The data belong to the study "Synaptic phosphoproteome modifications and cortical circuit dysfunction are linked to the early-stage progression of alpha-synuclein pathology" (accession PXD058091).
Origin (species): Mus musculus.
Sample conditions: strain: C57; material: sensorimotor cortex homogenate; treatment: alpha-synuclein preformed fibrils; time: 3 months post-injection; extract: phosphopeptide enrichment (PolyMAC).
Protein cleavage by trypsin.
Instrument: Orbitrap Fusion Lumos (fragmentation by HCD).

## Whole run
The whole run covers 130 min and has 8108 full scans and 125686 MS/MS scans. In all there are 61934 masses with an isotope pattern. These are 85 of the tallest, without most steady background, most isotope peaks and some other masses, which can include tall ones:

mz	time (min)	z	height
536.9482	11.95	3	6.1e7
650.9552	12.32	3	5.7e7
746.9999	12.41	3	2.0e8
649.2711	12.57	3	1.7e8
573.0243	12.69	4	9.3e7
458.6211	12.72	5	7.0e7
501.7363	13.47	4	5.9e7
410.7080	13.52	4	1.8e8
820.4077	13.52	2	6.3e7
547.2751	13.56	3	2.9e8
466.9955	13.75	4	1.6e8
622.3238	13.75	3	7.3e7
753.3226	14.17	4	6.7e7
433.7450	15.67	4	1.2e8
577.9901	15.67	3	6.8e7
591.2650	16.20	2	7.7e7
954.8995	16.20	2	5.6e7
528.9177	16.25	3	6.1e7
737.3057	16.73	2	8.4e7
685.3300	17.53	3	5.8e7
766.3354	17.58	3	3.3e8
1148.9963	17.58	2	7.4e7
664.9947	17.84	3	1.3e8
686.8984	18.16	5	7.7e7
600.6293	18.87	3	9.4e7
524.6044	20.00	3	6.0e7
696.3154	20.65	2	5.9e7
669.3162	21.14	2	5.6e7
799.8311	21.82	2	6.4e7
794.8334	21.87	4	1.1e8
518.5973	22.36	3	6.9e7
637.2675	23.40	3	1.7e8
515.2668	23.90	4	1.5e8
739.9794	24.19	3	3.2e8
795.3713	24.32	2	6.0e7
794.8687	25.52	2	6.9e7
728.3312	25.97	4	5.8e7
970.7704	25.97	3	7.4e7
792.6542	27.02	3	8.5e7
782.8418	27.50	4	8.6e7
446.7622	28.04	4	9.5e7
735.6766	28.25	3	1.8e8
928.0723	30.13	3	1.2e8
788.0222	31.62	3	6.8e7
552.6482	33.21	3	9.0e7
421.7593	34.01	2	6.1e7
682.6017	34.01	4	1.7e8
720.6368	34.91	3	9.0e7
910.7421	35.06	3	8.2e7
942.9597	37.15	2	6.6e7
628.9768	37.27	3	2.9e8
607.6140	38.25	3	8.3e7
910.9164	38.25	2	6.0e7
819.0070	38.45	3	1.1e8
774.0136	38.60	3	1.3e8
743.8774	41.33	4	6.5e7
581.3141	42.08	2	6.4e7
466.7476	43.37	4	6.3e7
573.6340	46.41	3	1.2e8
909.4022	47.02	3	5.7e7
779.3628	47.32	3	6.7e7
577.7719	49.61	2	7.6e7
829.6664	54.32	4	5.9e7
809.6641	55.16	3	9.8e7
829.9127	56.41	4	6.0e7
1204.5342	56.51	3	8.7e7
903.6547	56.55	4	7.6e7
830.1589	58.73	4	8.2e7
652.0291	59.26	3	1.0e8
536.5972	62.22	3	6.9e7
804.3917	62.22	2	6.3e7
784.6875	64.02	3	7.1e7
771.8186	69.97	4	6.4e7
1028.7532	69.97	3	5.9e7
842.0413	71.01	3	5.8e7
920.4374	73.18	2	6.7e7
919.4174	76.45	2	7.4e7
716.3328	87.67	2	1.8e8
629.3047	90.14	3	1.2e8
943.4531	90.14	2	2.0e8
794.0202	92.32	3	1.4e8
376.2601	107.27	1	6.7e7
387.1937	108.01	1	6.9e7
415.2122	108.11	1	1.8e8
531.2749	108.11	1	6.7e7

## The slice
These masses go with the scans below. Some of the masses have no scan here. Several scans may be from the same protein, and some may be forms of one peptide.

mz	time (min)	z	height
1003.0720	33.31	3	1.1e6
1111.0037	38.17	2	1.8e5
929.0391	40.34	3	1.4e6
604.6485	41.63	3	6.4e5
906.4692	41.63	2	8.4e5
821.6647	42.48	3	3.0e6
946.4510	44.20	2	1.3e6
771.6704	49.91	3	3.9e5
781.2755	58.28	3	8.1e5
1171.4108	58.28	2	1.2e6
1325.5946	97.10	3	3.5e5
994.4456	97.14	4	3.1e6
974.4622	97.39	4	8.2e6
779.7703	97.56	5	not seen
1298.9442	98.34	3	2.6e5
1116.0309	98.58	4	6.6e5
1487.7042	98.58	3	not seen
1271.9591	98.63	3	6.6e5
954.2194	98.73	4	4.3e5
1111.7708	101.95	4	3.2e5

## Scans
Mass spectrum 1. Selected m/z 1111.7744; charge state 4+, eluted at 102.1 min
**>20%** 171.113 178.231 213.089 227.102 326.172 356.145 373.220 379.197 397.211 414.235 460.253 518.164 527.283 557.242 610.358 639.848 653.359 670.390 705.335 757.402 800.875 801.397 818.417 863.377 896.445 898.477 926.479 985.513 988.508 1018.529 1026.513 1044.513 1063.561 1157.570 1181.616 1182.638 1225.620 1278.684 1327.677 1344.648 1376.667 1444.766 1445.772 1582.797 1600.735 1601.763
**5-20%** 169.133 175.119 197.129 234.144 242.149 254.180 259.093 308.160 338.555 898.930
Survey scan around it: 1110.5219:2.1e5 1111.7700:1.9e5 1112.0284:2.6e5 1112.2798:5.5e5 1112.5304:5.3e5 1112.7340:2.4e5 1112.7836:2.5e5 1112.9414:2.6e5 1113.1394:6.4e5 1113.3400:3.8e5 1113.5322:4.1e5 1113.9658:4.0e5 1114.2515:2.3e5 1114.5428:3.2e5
Peak labels: 175.119 y1 | 373.220 y3 | 460.253 y4 | 670.390 y6 | 898.477 y8 | 985.513 y9 | 1181.616 y11 | 1278.684 y12 | 639.848 y12 2+ | 326.172 b3 | 397.211 b4 | 557.242 b5 | 1600.735 b14 | 800.875 b14 2+ | 653.359 y6-NH3 | 1444.766 y14-H3PO4 | 308.160 b3-H2O | 379.197 b4-H2O | 197.129 a2 | 171.113 int LG | 227.102 int PE | 242.149 int GLA | 259.093 int EE | 356.145 int PEE | 705.335 int PHNVQE | 1445.772 y14-H3PO4 13C
Proposed sequence: (-17.03)-QLTAC(+57.02)PELPHNVQEILGLAQPEEPSS(+79.97)PS(+79.97)PPVSPMPLSPTR (prob. 0.65); (-17.03)-QLTAC(+57.02)PELPHNVQEILGLAQPEEPS(+79.97)SPS(+79.97)PPVSPMPLSPTR (prob. 0.20)
From: TBC1 domain family member 17 (Tbc1d17, Q8BYH7)

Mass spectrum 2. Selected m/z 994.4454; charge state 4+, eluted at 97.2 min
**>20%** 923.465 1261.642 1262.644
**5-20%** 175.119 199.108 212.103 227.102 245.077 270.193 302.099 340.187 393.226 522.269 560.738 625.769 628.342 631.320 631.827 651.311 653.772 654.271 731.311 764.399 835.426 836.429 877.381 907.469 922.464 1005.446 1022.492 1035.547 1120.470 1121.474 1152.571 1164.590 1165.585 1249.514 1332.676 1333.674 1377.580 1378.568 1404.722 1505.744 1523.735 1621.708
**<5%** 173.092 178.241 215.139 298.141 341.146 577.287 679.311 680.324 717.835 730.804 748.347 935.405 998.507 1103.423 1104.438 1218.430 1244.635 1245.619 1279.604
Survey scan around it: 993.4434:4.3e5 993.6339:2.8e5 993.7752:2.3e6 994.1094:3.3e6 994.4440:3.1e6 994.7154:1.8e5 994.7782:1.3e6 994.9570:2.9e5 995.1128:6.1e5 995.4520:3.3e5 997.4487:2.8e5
Peak labels: no ion series assigned
Proposed sequence: not identified

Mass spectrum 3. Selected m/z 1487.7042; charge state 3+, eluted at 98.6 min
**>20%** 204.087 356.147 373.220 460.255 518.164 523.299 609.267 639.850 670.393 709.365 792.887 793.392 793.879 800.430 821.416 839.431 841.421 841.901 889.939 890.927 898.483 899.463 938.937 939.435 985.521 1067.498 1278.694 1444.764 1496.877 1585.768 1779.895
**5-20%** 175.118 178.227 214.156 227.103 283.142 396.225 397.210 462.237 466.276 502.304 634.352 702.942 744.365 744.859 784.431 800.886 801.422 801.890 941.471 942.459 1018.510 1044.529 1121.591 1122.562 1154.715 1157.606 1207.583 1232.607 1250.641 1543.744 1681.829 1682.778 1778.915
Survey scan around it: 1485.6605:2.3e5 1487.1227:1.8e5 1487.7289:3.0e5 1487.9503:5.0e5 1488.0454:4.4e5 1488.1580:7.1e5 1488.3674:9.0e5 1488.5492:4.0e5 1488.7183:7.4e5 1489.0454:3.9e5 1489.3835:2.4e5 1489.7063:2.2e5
Peak labels: 175.118 y1 | 373.220 y3 | 460.255 y4 | 670.393 y6 | 801.422 y7 | 898.483 y8 | 985.521 y9 | 1278.694 y12 | 639.850 y12 2+ | 744.859 b13 2+ | 1444.764 y14-H3PO4 | 396.225 b4-H2O | 397.210 b4-NH3 | 800.886 b14-NH3 2+ | 942.459 b17-NH3 2+ | 214.156 a2 | 356.147 int PEE
Proposed sequence: QLTAC(+57.02)PELPHNVQEILGLAQPEEPSS(+79.97)PS(+79.97)PPVSPMPLSPTR (prob. 0.55); QLTAC(+57.02)PELPHNVQEILGLAQPEEPS(+79.97)SPS(+79.97)PPVSPMPLSPTR (prob. 0.20); QLT(+79.97)AC(+57.02)PELPHNVQEILGLAQPEEPSSPS(+79.97)PPVSPMPLSPTR (prob. 0.10)
From: TBC1 domain family member 17 (Tbc1d17, Q8BYH7)

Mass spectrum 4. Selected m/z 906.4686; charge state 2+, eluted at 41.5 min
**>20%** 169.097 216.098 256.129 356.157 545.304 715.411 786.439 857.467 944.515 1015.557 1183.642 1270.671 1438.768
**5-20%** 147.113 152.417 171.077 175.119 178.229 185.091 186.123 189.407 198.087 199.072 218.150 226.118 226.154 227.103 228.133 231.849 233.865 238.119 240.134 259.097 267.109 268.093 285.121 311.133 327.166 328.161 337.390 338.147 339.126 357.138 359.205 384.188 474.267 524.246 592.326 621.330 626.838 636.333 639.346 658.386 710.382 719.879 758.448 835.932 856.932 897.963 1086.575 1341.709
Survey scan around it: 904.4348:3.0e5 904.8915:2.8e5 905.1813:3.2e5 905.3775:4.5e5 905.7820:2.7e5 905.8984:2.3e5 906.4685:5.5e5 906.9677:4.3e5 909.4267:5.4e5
Peak labels: 147.113 y1 | 218.150 y2 | 474.267 y5 | 545.304 y6 | 658.386 y7 | 715.411 y8 | 786.439 y9 | 944.515 y11 | 1015.557 y12 | 1086.575 y13 | 1183.642 y14 | 592.326 y14 2+ | 1270.671 y15 | 1341.709 y16 | 1438.768 y17 | 719.879 y17 2+ | 216.098 b2 | 626.838 y15-H2O 2+ | 198.087 b2-H2O | 199.072 b2-NH3 | 285.121 b3-H2O | 356.157 b4-H2O | 357.138 b4-NH3 | 524.246 b6-H2O | 897.963 precursor-NH3 2+ | 169.097 int AP | 185.091 int SP | 238.119 int SAP-H2O | 240.134 int APA | 256.129 int SAP | 327.166 int SAPA | 328.161 int AGQA
Proposed sequence: QSSAPASPAASAAGLAGQAAK (prob. 0.99)
From: Calcium/calmodulin-dependent protein kinase II gamma (Camk2g, A0A286YCW8)

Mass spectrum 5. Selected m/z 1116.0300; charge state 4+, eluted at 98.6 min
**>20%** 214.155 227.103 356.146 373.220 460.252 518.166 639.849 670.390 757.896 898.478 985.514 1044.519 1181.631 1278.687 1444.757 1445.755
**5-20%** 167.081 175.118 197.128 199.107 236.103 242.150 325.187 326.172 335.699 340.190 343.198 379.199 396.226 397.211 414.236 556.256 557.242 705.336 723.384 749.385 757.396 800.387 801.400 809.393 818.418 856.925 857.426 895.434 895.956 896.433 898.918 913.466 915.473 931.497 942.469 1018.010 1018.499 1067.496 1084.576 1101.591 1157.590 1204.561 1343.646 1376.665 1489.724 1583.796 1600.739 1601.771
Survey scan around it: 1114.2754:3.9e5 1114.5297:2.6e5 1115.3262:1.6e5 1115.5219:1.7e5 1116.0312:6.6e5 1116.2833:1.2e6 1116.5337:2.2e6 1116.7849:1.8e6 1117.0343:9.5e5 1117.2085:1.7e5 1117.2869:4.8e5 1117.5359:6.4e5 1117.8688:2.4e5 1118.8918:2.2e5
Peak labels: 175.118 y1 | 373.220 y3 | 460.252 y4 | 670.390 y6 | 335.699 y6 2+ | 898.478 y8 | 985.514 y9 | 1084.576 y10 | 1181.631 y11 | 1278.687 y12 | 639.849 y12 2+ | 1600.739 y29 2+ | 242.150 b2 | 343.198 b3 | 414.236 b4 | 809.393 b14 2+ | 1444.757 y14-H3PO4 | 325.187 b3-H2O | 326.172 b3-NH3 | 396.226 b4-H2O | 397.211 b4-NH3 | 556.256 b5-H2O | 557.242 b5-NH3 | 895.434 b8-H2O | 1343.646 b12-NH3 | 800.387 b14-H2O 2+ | 856.925 b15-H2O 2+ | 857.426 b15-NH3 2+ | 913.466 b16-H2O 2+ | 942.469 b17-NH3 2+ | 214.155 a2 | 197.128 int PV | 199.107 int PT | 227.103 int PE | 356.146 int PEE | 705.336 int PHNVQE | 896.433 b8-H2O 13C | 1445.755 y14-H3PO4 13C
Proposed sequence: QLTAC(+57.02)PELPHNVQEILGLAQPEEPSS(+79.97)PS(+79.97)PPVSPMPLSPTR (prob. 0.65); QLTAC(+57.02)PELPHNVQEILGLAQPEEPS(+79.97)SPS(+79.97)PPVSPMPLSPTR (prob. 0.20); QLTAC(+57.02)PELPHNVQEILGLAQPEEPS(+79.97)S(+79.97)PSPPVSPMPLSPTR (prob. 0.05)
From: TBC1 domain family member 17 (Tbc1d17, Q8BYH7)

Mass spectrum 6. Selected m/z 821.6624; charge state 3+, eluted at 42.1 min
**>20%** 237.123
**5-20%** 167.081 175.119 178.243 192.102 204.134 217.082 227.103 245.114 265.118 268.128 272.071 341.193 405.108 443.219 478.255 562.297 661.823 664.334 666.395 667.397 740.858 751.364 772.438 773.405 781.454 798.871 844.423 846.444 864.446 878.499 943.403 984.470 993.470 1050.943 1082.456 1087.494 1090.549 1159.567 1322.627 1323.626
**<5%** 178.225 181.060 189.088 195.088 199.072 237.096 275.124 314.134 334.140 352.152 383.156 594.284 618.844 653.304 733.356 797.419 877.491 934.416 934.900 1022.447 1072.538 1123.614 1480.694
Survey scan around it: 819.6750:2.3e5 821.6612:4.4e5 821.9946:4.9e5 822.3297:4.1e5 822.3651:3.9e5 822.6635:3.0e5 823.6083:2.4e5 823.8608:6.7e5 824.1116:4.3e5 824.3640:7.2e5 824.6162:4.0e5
Peak labels: 204.134 y2 | 341.193 y3 | 478.255 y4 | 664.334 y5 | 751.364 y6 | 864.446 y7 | 1090.549 y9 | 265.118 b2 | 352.152 b3 | 733.356 y6-H2O | 846.444 y7-H2O | 1072.538 y9-H2O | 1159.567 y10-H3PO4 | 1322.627 y11-H3PO4 | 661.823 y11-H3PO4 2+ | 1480.694 y13-H3PO4 | 740.858 y13-H3PO4 2+ | 1050.943 y18-H3PO4 2+ | 334.140 b3-H2O | 237.123 a2 | 189.088 int SE-CO | 195.088 int HG | 199.072 int SE-H2O | 217.082 int SE | 227.103 int PE | 275.124 int HH | 405.108 int C(+57.02)ED | 1323.626 y11-H3PO4 13C
Proposed sequence: TYSEC(+57.02)EDGTYS(+79.97)PEISWHHGK (prob. 0.99)
From: Phosphatidylserine synthase 1 (Ptdss1, Q99LH2)

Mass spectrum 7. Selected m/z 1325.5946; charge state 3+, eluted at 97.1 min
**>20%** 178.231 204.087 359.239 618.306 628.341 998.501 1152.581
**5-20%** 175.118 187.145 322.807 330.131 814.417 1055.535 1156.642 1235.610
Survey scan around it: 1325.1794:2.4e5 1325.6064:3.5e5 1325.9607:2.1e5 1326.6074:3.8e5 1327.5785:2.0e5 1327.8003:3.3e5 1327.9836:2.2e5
Peak labels: 175.118 y1 | 359.239 y3 | 628.341 y6 | 814.417 y7 | 998.501 y9 | 1152.581 y11 | 1235.610 y12-H3PO4 | 618.306 y12-H3PO4 2+ | 187.145 a2 | 330.131 int EEA
Proposed sequence: TLYEEAEEASDISQQVANLAIS(+79.97)PTT(+79.97)PGPSWPGDALR with an M+1 precursor (prob. 0.30); TLYEEAEEAS(+79.97)DISQQVANLAISPTT(+79.97)PGPSWPGDALR with an M+1 precursor (prob. 0.05); TLYEEAEEASDIS(+79.97)QQVANLAISPTT(+79.97)PGPSWPGDALR with an M+1 precursor (prob. 0.05)
From: Neurochondrin (Ncdn, Q9Z0E0), if the peptide is right

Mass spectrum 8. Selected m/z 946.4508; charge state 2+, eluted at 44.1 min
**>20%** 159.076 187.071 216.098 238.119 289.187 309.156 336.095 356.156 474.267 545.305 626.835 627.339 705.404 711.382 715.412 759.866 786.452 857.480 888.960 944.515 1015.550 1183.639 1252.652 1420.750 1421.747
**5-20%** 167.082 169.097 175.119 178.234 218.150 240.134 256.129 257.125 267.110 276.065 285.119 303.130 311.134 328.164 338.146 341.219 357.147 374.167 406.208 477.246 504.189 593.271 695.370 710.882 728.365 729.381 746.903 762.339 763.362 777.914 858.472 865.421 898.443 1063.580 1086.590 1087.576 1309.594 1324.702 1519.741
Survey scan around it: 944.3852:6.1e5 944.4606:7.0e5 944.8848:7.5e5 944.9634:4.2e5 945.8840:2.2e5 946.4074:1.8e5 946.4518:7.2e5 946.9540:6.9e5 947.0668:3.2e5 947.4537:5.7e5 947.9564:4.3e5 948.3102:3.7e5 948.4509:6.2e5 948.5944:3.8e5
Relative to scan 4, this peptide measures about 79.96 Da heavier. Shared peaks include that scan's y5, y6, y8, y9, y11, y12, y13 and y14. Moved by the same mass, divided by the ion's charge: scan 4's y17 2+ to 759.866.
Peak labels: 218.150 y2 | 289.187 y3 | 474.267 y5 | 545.305 y6 | 715.412 y8 | 786.452 y9 | 857.480 y10 | 944.515 y11 | 1015.550 y12 | 1086.590 y13 | 1183.639 y14 | 759.866 y17 2+ | 216.098 b2 | 303.130 b3 | 374.167 b4 | 626.835 y15-H3PO4 2+ | 1420.750 y17-H3PO4 | 710.882 y17-H3PO4 2+ | 285.119 b3-H2O | 356.156 b4-H2O | 159.076 int SA | 169.097 int AP | 238.119 int SAP-H2O | 240.134 int APA | 256.129 int SAP | 257.125 int AGQ | 328.164 int AGQA | 336.095 int PAS(+79.97) | 504.189 int PAS(+79.97)PA | 627.339 y15-H3PO4 2+ 13C | 1421.747 y17-H3PO4 13C
Proposed sequence: QSSAPAS(+79.97)PAASAAGLAGQAAK (prob. 0.99)
From: Calcium/calmodulin-dependent protein kinase II gamma (Camk2g, A0A286YCW8)

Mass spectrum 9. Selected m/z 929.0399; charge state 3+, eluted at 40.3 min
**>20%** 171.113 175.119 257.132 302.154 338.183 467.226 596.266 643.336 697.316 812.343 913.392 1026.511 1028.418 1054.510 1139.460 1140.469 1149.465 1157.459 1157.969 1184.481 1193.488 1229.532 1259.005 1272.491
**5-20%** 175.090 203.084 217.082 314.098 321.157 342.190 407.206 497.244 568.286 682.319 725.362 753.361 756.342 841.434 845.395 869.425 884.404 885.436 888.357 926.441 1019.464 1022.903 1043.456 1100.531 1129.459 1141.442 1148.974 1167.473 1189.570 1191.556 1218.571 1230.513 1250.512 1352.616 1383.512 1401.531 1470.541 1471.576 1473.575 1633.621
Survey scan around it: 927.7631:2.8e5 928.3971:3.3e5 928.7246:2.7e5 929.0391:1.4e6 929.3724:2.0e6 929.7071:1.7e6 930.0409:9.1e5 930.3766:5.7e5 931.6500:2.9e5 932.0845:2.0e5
Peak labels: 175.119 y1 | 338.183 y2 | 467.226 y3 | 596.266 y4 | 697.316 y5 | 812.343 y6 | 913.392 y7 | 1028.418 y8 | 1157.459 y9 | 1272.491 y10 | 1401.531 y11 | 171.113 b2 | 302.154 b3 | 643.336 b7 | 869.425 b9 | 1054.510 b11 | 321.157 y2-NH3 | 1139.460 y9-H2O | 1383.512 y11-H2O | 1470.541 y12-H3PO4 | 1633.621 y13-H3PO4 | 1022.903 y17-H3PO4 2+ | 1129.459 y19-H3PO4 2+ | 1157.969 y20-H3PO4 2+ | 1193.488 y21-H3PO4 2+ | 1259.005 y22-H3PO4 2+ | 841.434 a9 | 1026.511 a11 | 175.090 int MA-CO | 203.084 int MA | 217.082 int DT | 342.190 int AGGR | 1140.469 y9-H2O 13C
Proposed sequence: GLMAGGRPEGQYS(+79.97)EDEDTDTEEYR (prob. 0.99)
From: Chaperone Ric-8A (Ric8a, Q3TIR3)

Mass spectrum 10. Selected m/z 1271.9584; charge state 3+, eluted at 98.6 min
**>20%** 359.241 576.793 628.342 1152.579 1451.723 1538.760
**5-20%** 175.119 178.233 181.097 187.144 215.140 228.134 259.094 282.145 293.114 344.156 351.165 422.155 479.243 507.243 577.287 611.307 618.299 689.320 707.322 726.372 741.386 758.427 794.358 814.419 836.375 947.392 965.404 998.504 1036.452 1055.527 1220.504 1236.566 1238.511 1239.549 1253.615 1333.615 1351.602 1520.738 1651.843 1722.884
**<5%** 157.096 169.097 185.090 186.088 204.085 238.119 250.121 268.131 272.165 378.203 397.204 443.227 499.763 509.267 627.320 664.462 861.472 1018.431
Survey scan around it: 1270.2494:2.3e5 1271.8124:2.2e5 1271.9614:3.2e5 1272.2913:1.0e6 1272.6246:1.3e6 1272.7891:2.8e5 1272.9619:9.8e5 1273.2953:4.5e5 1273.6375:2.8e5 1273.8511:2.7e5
Peak labels: 175.119 y1 | 359.241 y3 | 628.342 y6 | 814.419 y7 | 998.504 y9 | 499.763 y9 2+ | 1055.527 y10 | 1152.579 y11 | 576.793 y11 2+ | 1253.615 y12 | 627.320 y12 2+ | 1451.723 y14 | 726.372 y14 2+ | 1538.760 y15 | 1651.843 y16 | 1722.884 y17 | 215.140 b2 | 378.203 b3 | 507.243 b4 | 707.322 b6 | 836.375 b7 | 965.404 b8 | 1036.452 b9 | 1238.511 b11 | 1351.602 b12 | 611.307 y6-NH3 | 1520.738 y15-H2O | 689.320 b6-H2O | 947.392 b8-H2O | 1018.431 b9-H2O | 1220.504 b11-H2O | 187.144 a2 | 157.096 int SP-CO | 185.090 int SP | 186.088 int AN | 228.134 int QV | 259.094 int EE | 293.114 int YE | 344.156 int SQQ | 422.155 int YEE | 443.227 int SQQV
Proposed sequence: TLYEEAEEASDISQQVANLAISPTTPGPSWPGDALR (prob. 0.99)
From: Neurochondrin (Ncdn, Q9Z0E0)

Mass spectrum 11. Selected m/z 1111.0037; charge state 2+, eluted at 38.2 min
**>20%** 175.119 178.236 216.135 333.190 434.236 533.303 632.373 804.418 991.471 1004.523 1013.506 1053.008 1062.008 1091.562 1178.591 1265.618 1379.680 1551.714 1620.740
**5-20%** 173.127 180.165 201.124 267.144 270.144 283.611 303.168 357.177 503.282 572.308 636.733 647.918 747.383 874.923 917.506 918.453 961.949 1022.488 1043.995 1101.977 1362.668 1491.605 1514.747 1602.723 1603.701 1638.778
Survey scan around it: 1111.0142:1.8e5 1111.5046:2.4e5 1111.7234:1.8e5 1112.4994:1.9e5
Peak labels: 175.119 y1 | 333.190 y3 | 434.236 y4 | 533.303 y5 | 632.373 y6 | 804.418 y8 | 917.506 y9 | 1004.523 y10 | 1091.562 y11 | 1178.591 y12 | 1265.618 y13 | 1379.680 y14 | 1551.714 y16 | 201.124 b2 | 503.282 b5 | 1362.668 y14-NH3 | 1620.740 y17-H3PO4 | 874.923 y18-H3PO4 2+ | 918.453 y19-H3PO4 2+ | 961.949 y20-H3PO4 2+ | 270.144 b3-H2O | 357.177 b4-H2O | 572.308 b6-H3PO4 | 173.127 a2 | 1062.008 precursor-H3PO4 2+ | 1101.977 precursor-H2O 2+ | 216.135 int SK | 303.168 int SSK
Proposed sequence: LSSSKS(+79.97)GDNSSSSLGDVVTGTR (prob. 0.98)
From: Voltage-dependent L-type calcium channel subunit beta-1 (Cacnb1, Q8R3Z5)

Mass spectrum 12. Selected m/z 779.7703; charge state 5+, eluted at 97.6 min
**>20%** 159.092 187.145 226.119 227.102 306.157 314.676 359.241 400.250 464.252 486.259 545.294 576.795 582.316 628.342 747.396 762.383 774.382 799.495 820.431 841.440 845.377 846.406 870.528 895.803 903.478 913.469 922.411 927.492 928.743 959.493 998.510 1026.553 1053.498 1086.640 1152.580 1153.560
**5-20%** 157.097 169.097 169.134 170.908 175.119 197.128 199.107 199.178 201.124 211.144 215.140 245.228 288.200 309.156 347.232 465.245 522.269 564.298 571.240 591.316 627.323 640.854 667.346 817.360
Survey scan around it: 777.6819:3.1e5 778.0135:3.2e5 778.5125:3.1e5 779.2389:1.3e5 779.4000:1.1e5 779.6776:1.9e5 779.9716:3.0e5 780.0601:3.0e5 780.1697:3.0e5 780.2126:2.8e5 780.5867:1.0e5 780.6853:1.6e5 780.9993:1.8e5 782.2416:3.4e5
Peak labels: 175.119 y1 | 288.200 y2 | 359.241 y3 | 628.342 y6 | 314.676 y6 2+ | 998.510 y9 | 1152.580 y11 | 576.795 y11 2+ | 627.323 y12 2+ | 215.140 b2 | 306.157 y6-NH3 2+ | 197.128 b2-H2O | 187.145 a2 | 159.092 imm(W)
Proposed sequence: TLY(+79.97)EEAEEASDISQQVANLAISPTTPGPSWPGDALR with an M+1 precursor (prob. 0.15); TLYEEAEEASDISQQVANLAIS(+79.97)PTTPGPSWPGDALR with an M+1 precursor (prob. 0.15); TLYEEAEEAS(+79.97)DISQQVANLAISPTTPGPSWPGDALR with an M+1 precursor (prob. 0.15); TLYEEAEEASDIS(+79.97)QQVANLAISPTTPGPSWPGDALR with an M+1 precursor (prob. 0.10)
From: Neurochondrin (Ncdn, Q9Z0E0), if the peptide is right

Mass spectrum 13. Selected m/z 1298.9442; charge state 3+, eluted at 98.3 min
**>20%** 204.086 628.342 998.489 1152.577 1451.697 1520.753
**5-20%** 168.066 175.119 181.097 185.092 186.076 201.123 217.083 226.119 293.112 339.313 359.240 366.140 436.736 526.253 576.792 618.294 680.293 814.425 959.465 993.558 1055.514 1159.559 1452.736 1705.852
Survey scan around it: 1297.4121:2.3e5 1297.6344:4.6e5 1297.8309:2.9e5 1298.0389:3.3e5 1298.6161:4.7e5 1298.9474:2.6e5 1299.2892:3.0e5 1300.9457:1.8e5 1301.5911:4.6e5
Peak labels: 175.119 y1 | 359.240 y3 | 628.342 y6 | 814.425 y7 | 998.489 y9 | 1055.514 y10 | 1152.577 y11 | 576.792 y11 2+ | 1520.753 y15-H3PO4 | 185.092 int PS | 201.123 int IS | 293.112 int YE
Proposed sequence: TLYEEAEEASDISQQVANLAIS(+79.97)PTTPGPSWPGDALR with an M+1 precursor (prob. 0.40); TLYEEAEEASDISQQVANLAISPTT(+79.97)PGPSWPGDALR with an M+1 precursor (prob. 0.10)
From: Neurochondrin (Ncdn, Q9Z0E0), if the peptide is right

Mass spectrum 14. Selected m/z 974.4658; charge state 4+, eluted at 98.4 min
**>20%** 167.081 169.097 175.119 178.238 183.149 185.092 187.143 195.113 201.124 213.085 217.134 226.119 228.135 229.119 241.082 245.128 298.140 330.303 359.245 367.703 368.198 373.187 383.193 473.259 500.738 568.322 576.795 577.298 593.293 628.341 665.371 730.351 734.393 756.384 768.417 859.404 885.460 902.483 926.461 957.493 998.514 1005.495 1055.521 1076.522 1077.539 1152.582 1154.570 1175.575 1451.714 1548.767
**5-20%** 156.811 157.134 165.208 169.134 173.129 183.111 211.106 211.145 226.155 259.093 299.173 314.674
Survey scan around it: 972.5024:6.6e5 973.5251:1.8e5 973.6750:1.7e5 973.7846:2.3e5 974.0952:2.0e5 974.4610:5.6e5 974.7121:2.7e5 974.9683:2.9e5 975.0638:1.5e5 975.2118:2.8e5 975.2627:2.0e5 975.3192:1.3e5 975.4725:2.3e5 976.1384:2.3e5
Peak labels: 175.119 y1 | 359.245 y3 | 628.341 y6 | 314.674 y6 2+ | 998.514 y9 | 1055.521 y10 | 1152.582 y11 | 576.795 y11 2+ | 1451.714 y14 | 187.143 a2 | 299.173 int QVA | 577.298 y11 2+ 13C
Proposed sequence: TLY(+79.97)EEAEEASDISQQVANLAISPTTPGPSWPGDALR with an M+1 precursor (prob. 0.15); T(+79.97)LYEEAEEASDISQQVANLAISPTTPGPSWPGDALR with an M+1 precursor (prob. 0.15); TLYEEAEEAS(+79.97)DISQQVANLAISPTTPGPSWPGDALR with an M+1 precursor (prob. 0.10); TLYEEAEEASDISQQVANLAIS(+79.97)PTTPGPSWPGDALR with an M+1 precursor (prob. 0.10)
From: Neurochondrin (Ncdn, Q9Z0E0), if the peptide is right

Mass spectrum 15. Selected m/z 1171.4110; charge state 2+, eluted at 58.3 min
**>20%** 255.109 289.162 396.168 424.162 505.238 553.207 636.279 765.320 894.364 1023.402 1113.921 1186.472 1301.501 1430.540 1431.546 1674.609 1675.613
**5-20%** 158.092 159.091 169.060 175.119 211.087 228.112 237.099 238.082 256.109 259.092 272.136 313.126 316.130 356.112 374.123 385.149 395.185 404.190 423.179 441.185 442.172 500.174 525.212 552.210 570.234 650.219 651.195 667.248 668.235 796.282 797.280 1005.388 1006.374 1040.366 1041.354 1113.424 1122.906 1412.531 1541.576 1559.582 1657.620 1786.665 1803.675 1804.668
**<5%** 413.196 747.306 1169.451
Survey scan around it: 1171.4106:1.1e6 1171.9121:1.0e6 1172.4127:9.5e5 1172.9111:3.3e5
Peak labels: 175.119 y1 | 289.162 y2 | 404.190 y3 | 505.238 y4 | 636.279 y5 | 765.320 y6 | 894.364 y7 | 1023.402 y8 | 1186.472 y9 | 1301.501 y10 | 1430.540 y11 | 1559.582 y12 | 1674.609 y13 | 272.136 y2-NH3 | 747.306 y6-H2O | 1005.388 y8-H2O | 1006.374 y8-NH3 | 1169.451 y9-NH3 | 1412.531 y11-H2O | 1541.576 y12-H2O | 169.060 b2-NH3 | 255.109 b3-H3PO4 | 441.185 b4-H3PO4 | 570.234 b5-H3PO4 | 158.092 a2 | 259.092 int EE | 316.130 int WE | 356.112 int EDE-H2O | 374.123 int EDE | 159.091 imm(W) | 1431.546 y11 13C | 1675.613 y13 13C
Proposed sequence: QGS(+79.97)WEDEEDYEEEMTDNR (prob. 0.99)
From: Voltage-dependent L-type calcium channel subunit beta-1 (Cacnb1, Q8R3Z5)

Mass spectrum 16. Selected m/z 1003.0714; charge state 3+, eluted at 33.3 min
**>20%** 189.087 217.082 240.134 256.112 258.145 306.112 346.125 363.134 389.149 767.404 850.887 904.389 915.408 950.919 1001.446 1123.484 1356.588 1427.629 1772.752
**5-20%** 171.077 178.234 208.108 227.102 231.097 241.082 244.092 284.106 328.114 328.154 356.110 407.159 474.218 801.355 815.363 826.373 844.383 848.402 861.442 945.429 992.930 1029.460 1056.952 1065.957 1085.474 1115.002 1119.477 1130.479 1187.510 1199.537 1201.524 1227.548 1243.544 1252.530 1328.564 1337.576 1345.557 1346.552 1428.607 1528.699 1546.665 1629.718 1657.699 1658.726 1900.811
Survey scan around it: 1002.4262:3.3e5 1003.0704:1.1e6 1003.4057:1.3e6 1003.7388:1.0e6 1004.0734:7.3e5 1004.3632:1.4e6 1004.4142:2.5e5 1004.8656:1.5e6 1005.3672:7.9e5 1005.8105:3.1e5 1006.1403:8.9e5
Peak labels: 217.082 b2 | 346.125 b3 | 474.218 b4 | 801.355 b7 | 1029.460 b9 | 1629.718 b14 | 815.363 b14 2+ | 850.887 b15 2+ | 915.408 b16 2+ | 1900.811 b17 | 950.919 b17 2+ | 1001.446 b18 2+ | 1065.957 b19 2+ | 1123.484 b20 2+ | 1187.510 b21 2+ | 306.112 y3-H3PO4 | 407.159 y4-H3PO4 | 328.114 b3-H2O | 992.930 b18-NH3 2+ | 1056.952 b19-H2O 2+ | 1243.544 b22-NH3 2+ | 189.087 a2 | 227.102 int PE | 231.097 int ET | 240.134 int EK-H2O | 244.092 int DQ | 258.145 int EK
Proposed sequence: SEEKPETVEEEDRAAEATEDQETS(+79.97)MS (prob. 0.90); SEEKPETVEEEDRAAEATEDQET(+79.97)SMS (prob. 0.05)
From: Caytaxin (Atcay, Q8BHE3)

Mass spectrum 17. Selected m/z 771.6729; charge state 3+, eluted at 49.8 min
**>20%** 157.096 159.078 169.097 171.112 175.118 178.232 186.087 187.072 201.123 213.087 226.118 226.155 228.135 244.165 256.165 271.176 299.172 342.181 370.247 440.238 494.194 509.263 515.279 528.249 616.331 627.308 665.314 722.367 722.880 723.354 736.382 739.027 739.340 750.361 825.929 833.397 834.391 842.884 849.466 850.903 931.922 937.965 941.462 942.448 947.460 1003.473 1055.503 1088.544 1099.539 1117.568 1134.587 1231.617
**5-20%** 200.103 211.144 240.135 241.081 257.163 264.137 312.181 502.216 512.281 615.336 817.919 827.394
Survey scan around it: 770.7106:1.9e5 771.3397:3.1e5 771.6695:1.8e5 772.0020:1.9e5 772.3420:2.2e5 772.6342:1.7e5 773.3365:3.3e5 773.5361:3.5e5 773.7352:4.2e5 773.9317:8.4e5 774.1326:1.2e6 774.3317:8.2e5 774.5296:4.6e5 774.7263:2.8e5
Peak labels: 175.118 y1 | 312.181 y2 | 440.238 y4 | 947.460 y8 | 665.314 y12 2+ | 171.112 b2 | 228.135 b3 | 299.172 b4 | 736.382 y7-H3PO4 | 849.466 y8-H3PO4 | 1134.587 y11-H3PO4 | 616.331 y12-H3PO4 2+ | 509.263 b6-H2O | 271.176 a4 | 186.087 int GGA
Proposed sequence: LGGAVEDSSS(+79.97)PPSTLNLS(+79.97)GAHR with an M+1 precursor (prob. 0.65); LGGAVEDSS(+79.97)SPPSTLNLS(+79.97)GAHR with an M+1 precursor (prob. 0.15); LGGAVEDS(+79.97)SSPPSTLNLS(+79.97)GAHR with an M+1 precursor (prob. 0.15)
From: Caytaxin (Atcay, Q8BHE3)

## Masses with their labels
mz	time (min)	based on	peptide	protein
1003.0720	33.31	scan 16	SEEKPETVEEEDRAAEATEDQETS(+79.97)MS (site uncertain)	Atcay
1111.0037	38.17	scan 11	LSSSKS(+79.97)GDNSSSSLGDVVTGTR	Cacnb1
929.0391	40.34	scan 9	GLMAGGRPEGQYS(+79.97)EDEDTDTEEYR	Ric8a
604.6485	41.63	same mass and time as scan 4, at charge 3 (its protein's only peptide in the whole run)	QSSAPASPAASAAGLAGQAAK	Camk2g (rests on one peptide)
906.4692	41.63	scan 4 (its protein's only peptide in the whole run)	QSSAPASPAASAAGLAGQAAK	Camk2g (rests on one peptide)
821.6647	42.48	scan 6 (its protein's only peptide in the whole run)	TYSEC(+57.02)EDGTYS(+79.97)PEISWHHGK	Ptdss1 (rests on one peptide)
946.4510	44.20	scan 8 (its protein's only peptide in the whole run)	QSSAPAS(+79.97)PAASAAGLAGQAAK	Camk2g (rests on one peptide)
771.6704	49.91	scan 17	LGGAVEDSSS(+79.97)PPSTLNLS(+79.97)GAHR with an M+1 precursor (site uncertain)	Atcay
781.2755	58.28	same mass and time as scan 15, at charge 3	QGS(+79.97)WEDEEDYEEEMTDNR	Cacnb1
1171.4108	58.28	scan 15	QGS(+79.97)WEDEEDYEEEMTDNR	Cacnb1
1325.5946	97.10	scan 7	TLYEEAEEASDISQQVANLAIS(+79.97)PTT(+79.97)PGPSWPGDALR with an M+1 precursor (only a guess)	Ncdn, if the peptide is right
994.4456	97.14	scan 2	unknown	-
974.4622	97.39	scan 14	TLY(+79.97)EEAEEASDISQQVANLAISPTTPGPSWPGDALR with an M+1 precursor (only a guess)	Ncdn, if the peptide is right
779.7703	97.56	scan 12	TLY(+79.97)EEAEEASDISQQVANLAISPTTPGPSWPGDALR with an M+1 precursor (only a guess)	Ncdn, if the peptide is right
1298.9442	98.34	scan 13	TLYEEAEEASDISQQVANLAIS(+79.97)PTTPGPSWPGDALR with an M+1 precursor (only a guess)	Ncdn, if the peptide is right
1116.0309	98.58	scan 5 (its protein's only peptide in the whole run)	QLTAC(+57.02)PELPHNVQEILGLAQPEEPSS(+79.97)PS(+79.97)PPVSPMPLSPTR (site uncertain)	Tbc1d17 (rests on one peptide)
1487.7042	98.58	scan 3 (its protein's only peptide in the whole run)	QLTAC(+57.02)PELPHNVQEILGLAQPEEPSS(+79.97)PS(+79.97)PPVSPMPLSPTR (site uncertain)	Tbc1d17 (rests on one peptide)
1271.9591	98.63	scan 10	TLYEEAEEASDISQQVANLAISPTTPGPSWPGDALR	Ncdn
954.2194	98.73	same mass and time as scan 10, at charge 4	TLYEEAEEASDISQQVANLAISPTTPGPSWPGDALR	Ncdn
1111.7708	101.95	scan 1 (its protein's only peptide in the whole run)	(-17.03)-QLTAC(+57.02)PELPHNVQEILGLAQPEEPSS(+79.97)PS(+79.97)PPVSPMPLSPTR (site uncertain)	Tbc1d17 (rests on one peptide)

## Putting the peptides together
- Scans 11 and 15: 2 peptides of Voltage-dependent L-type calcium channel subunit beta-1 (Cacnb1, Q8R3Z5). These scans cover residues 181-202 and 545-562 of its 597 residues.
- Scans 16 and 17: 2 peptides of Caytaxin (Atcay, Q8BHE3). These scans cover residues 37-58 and 347-372 of its 372 residues.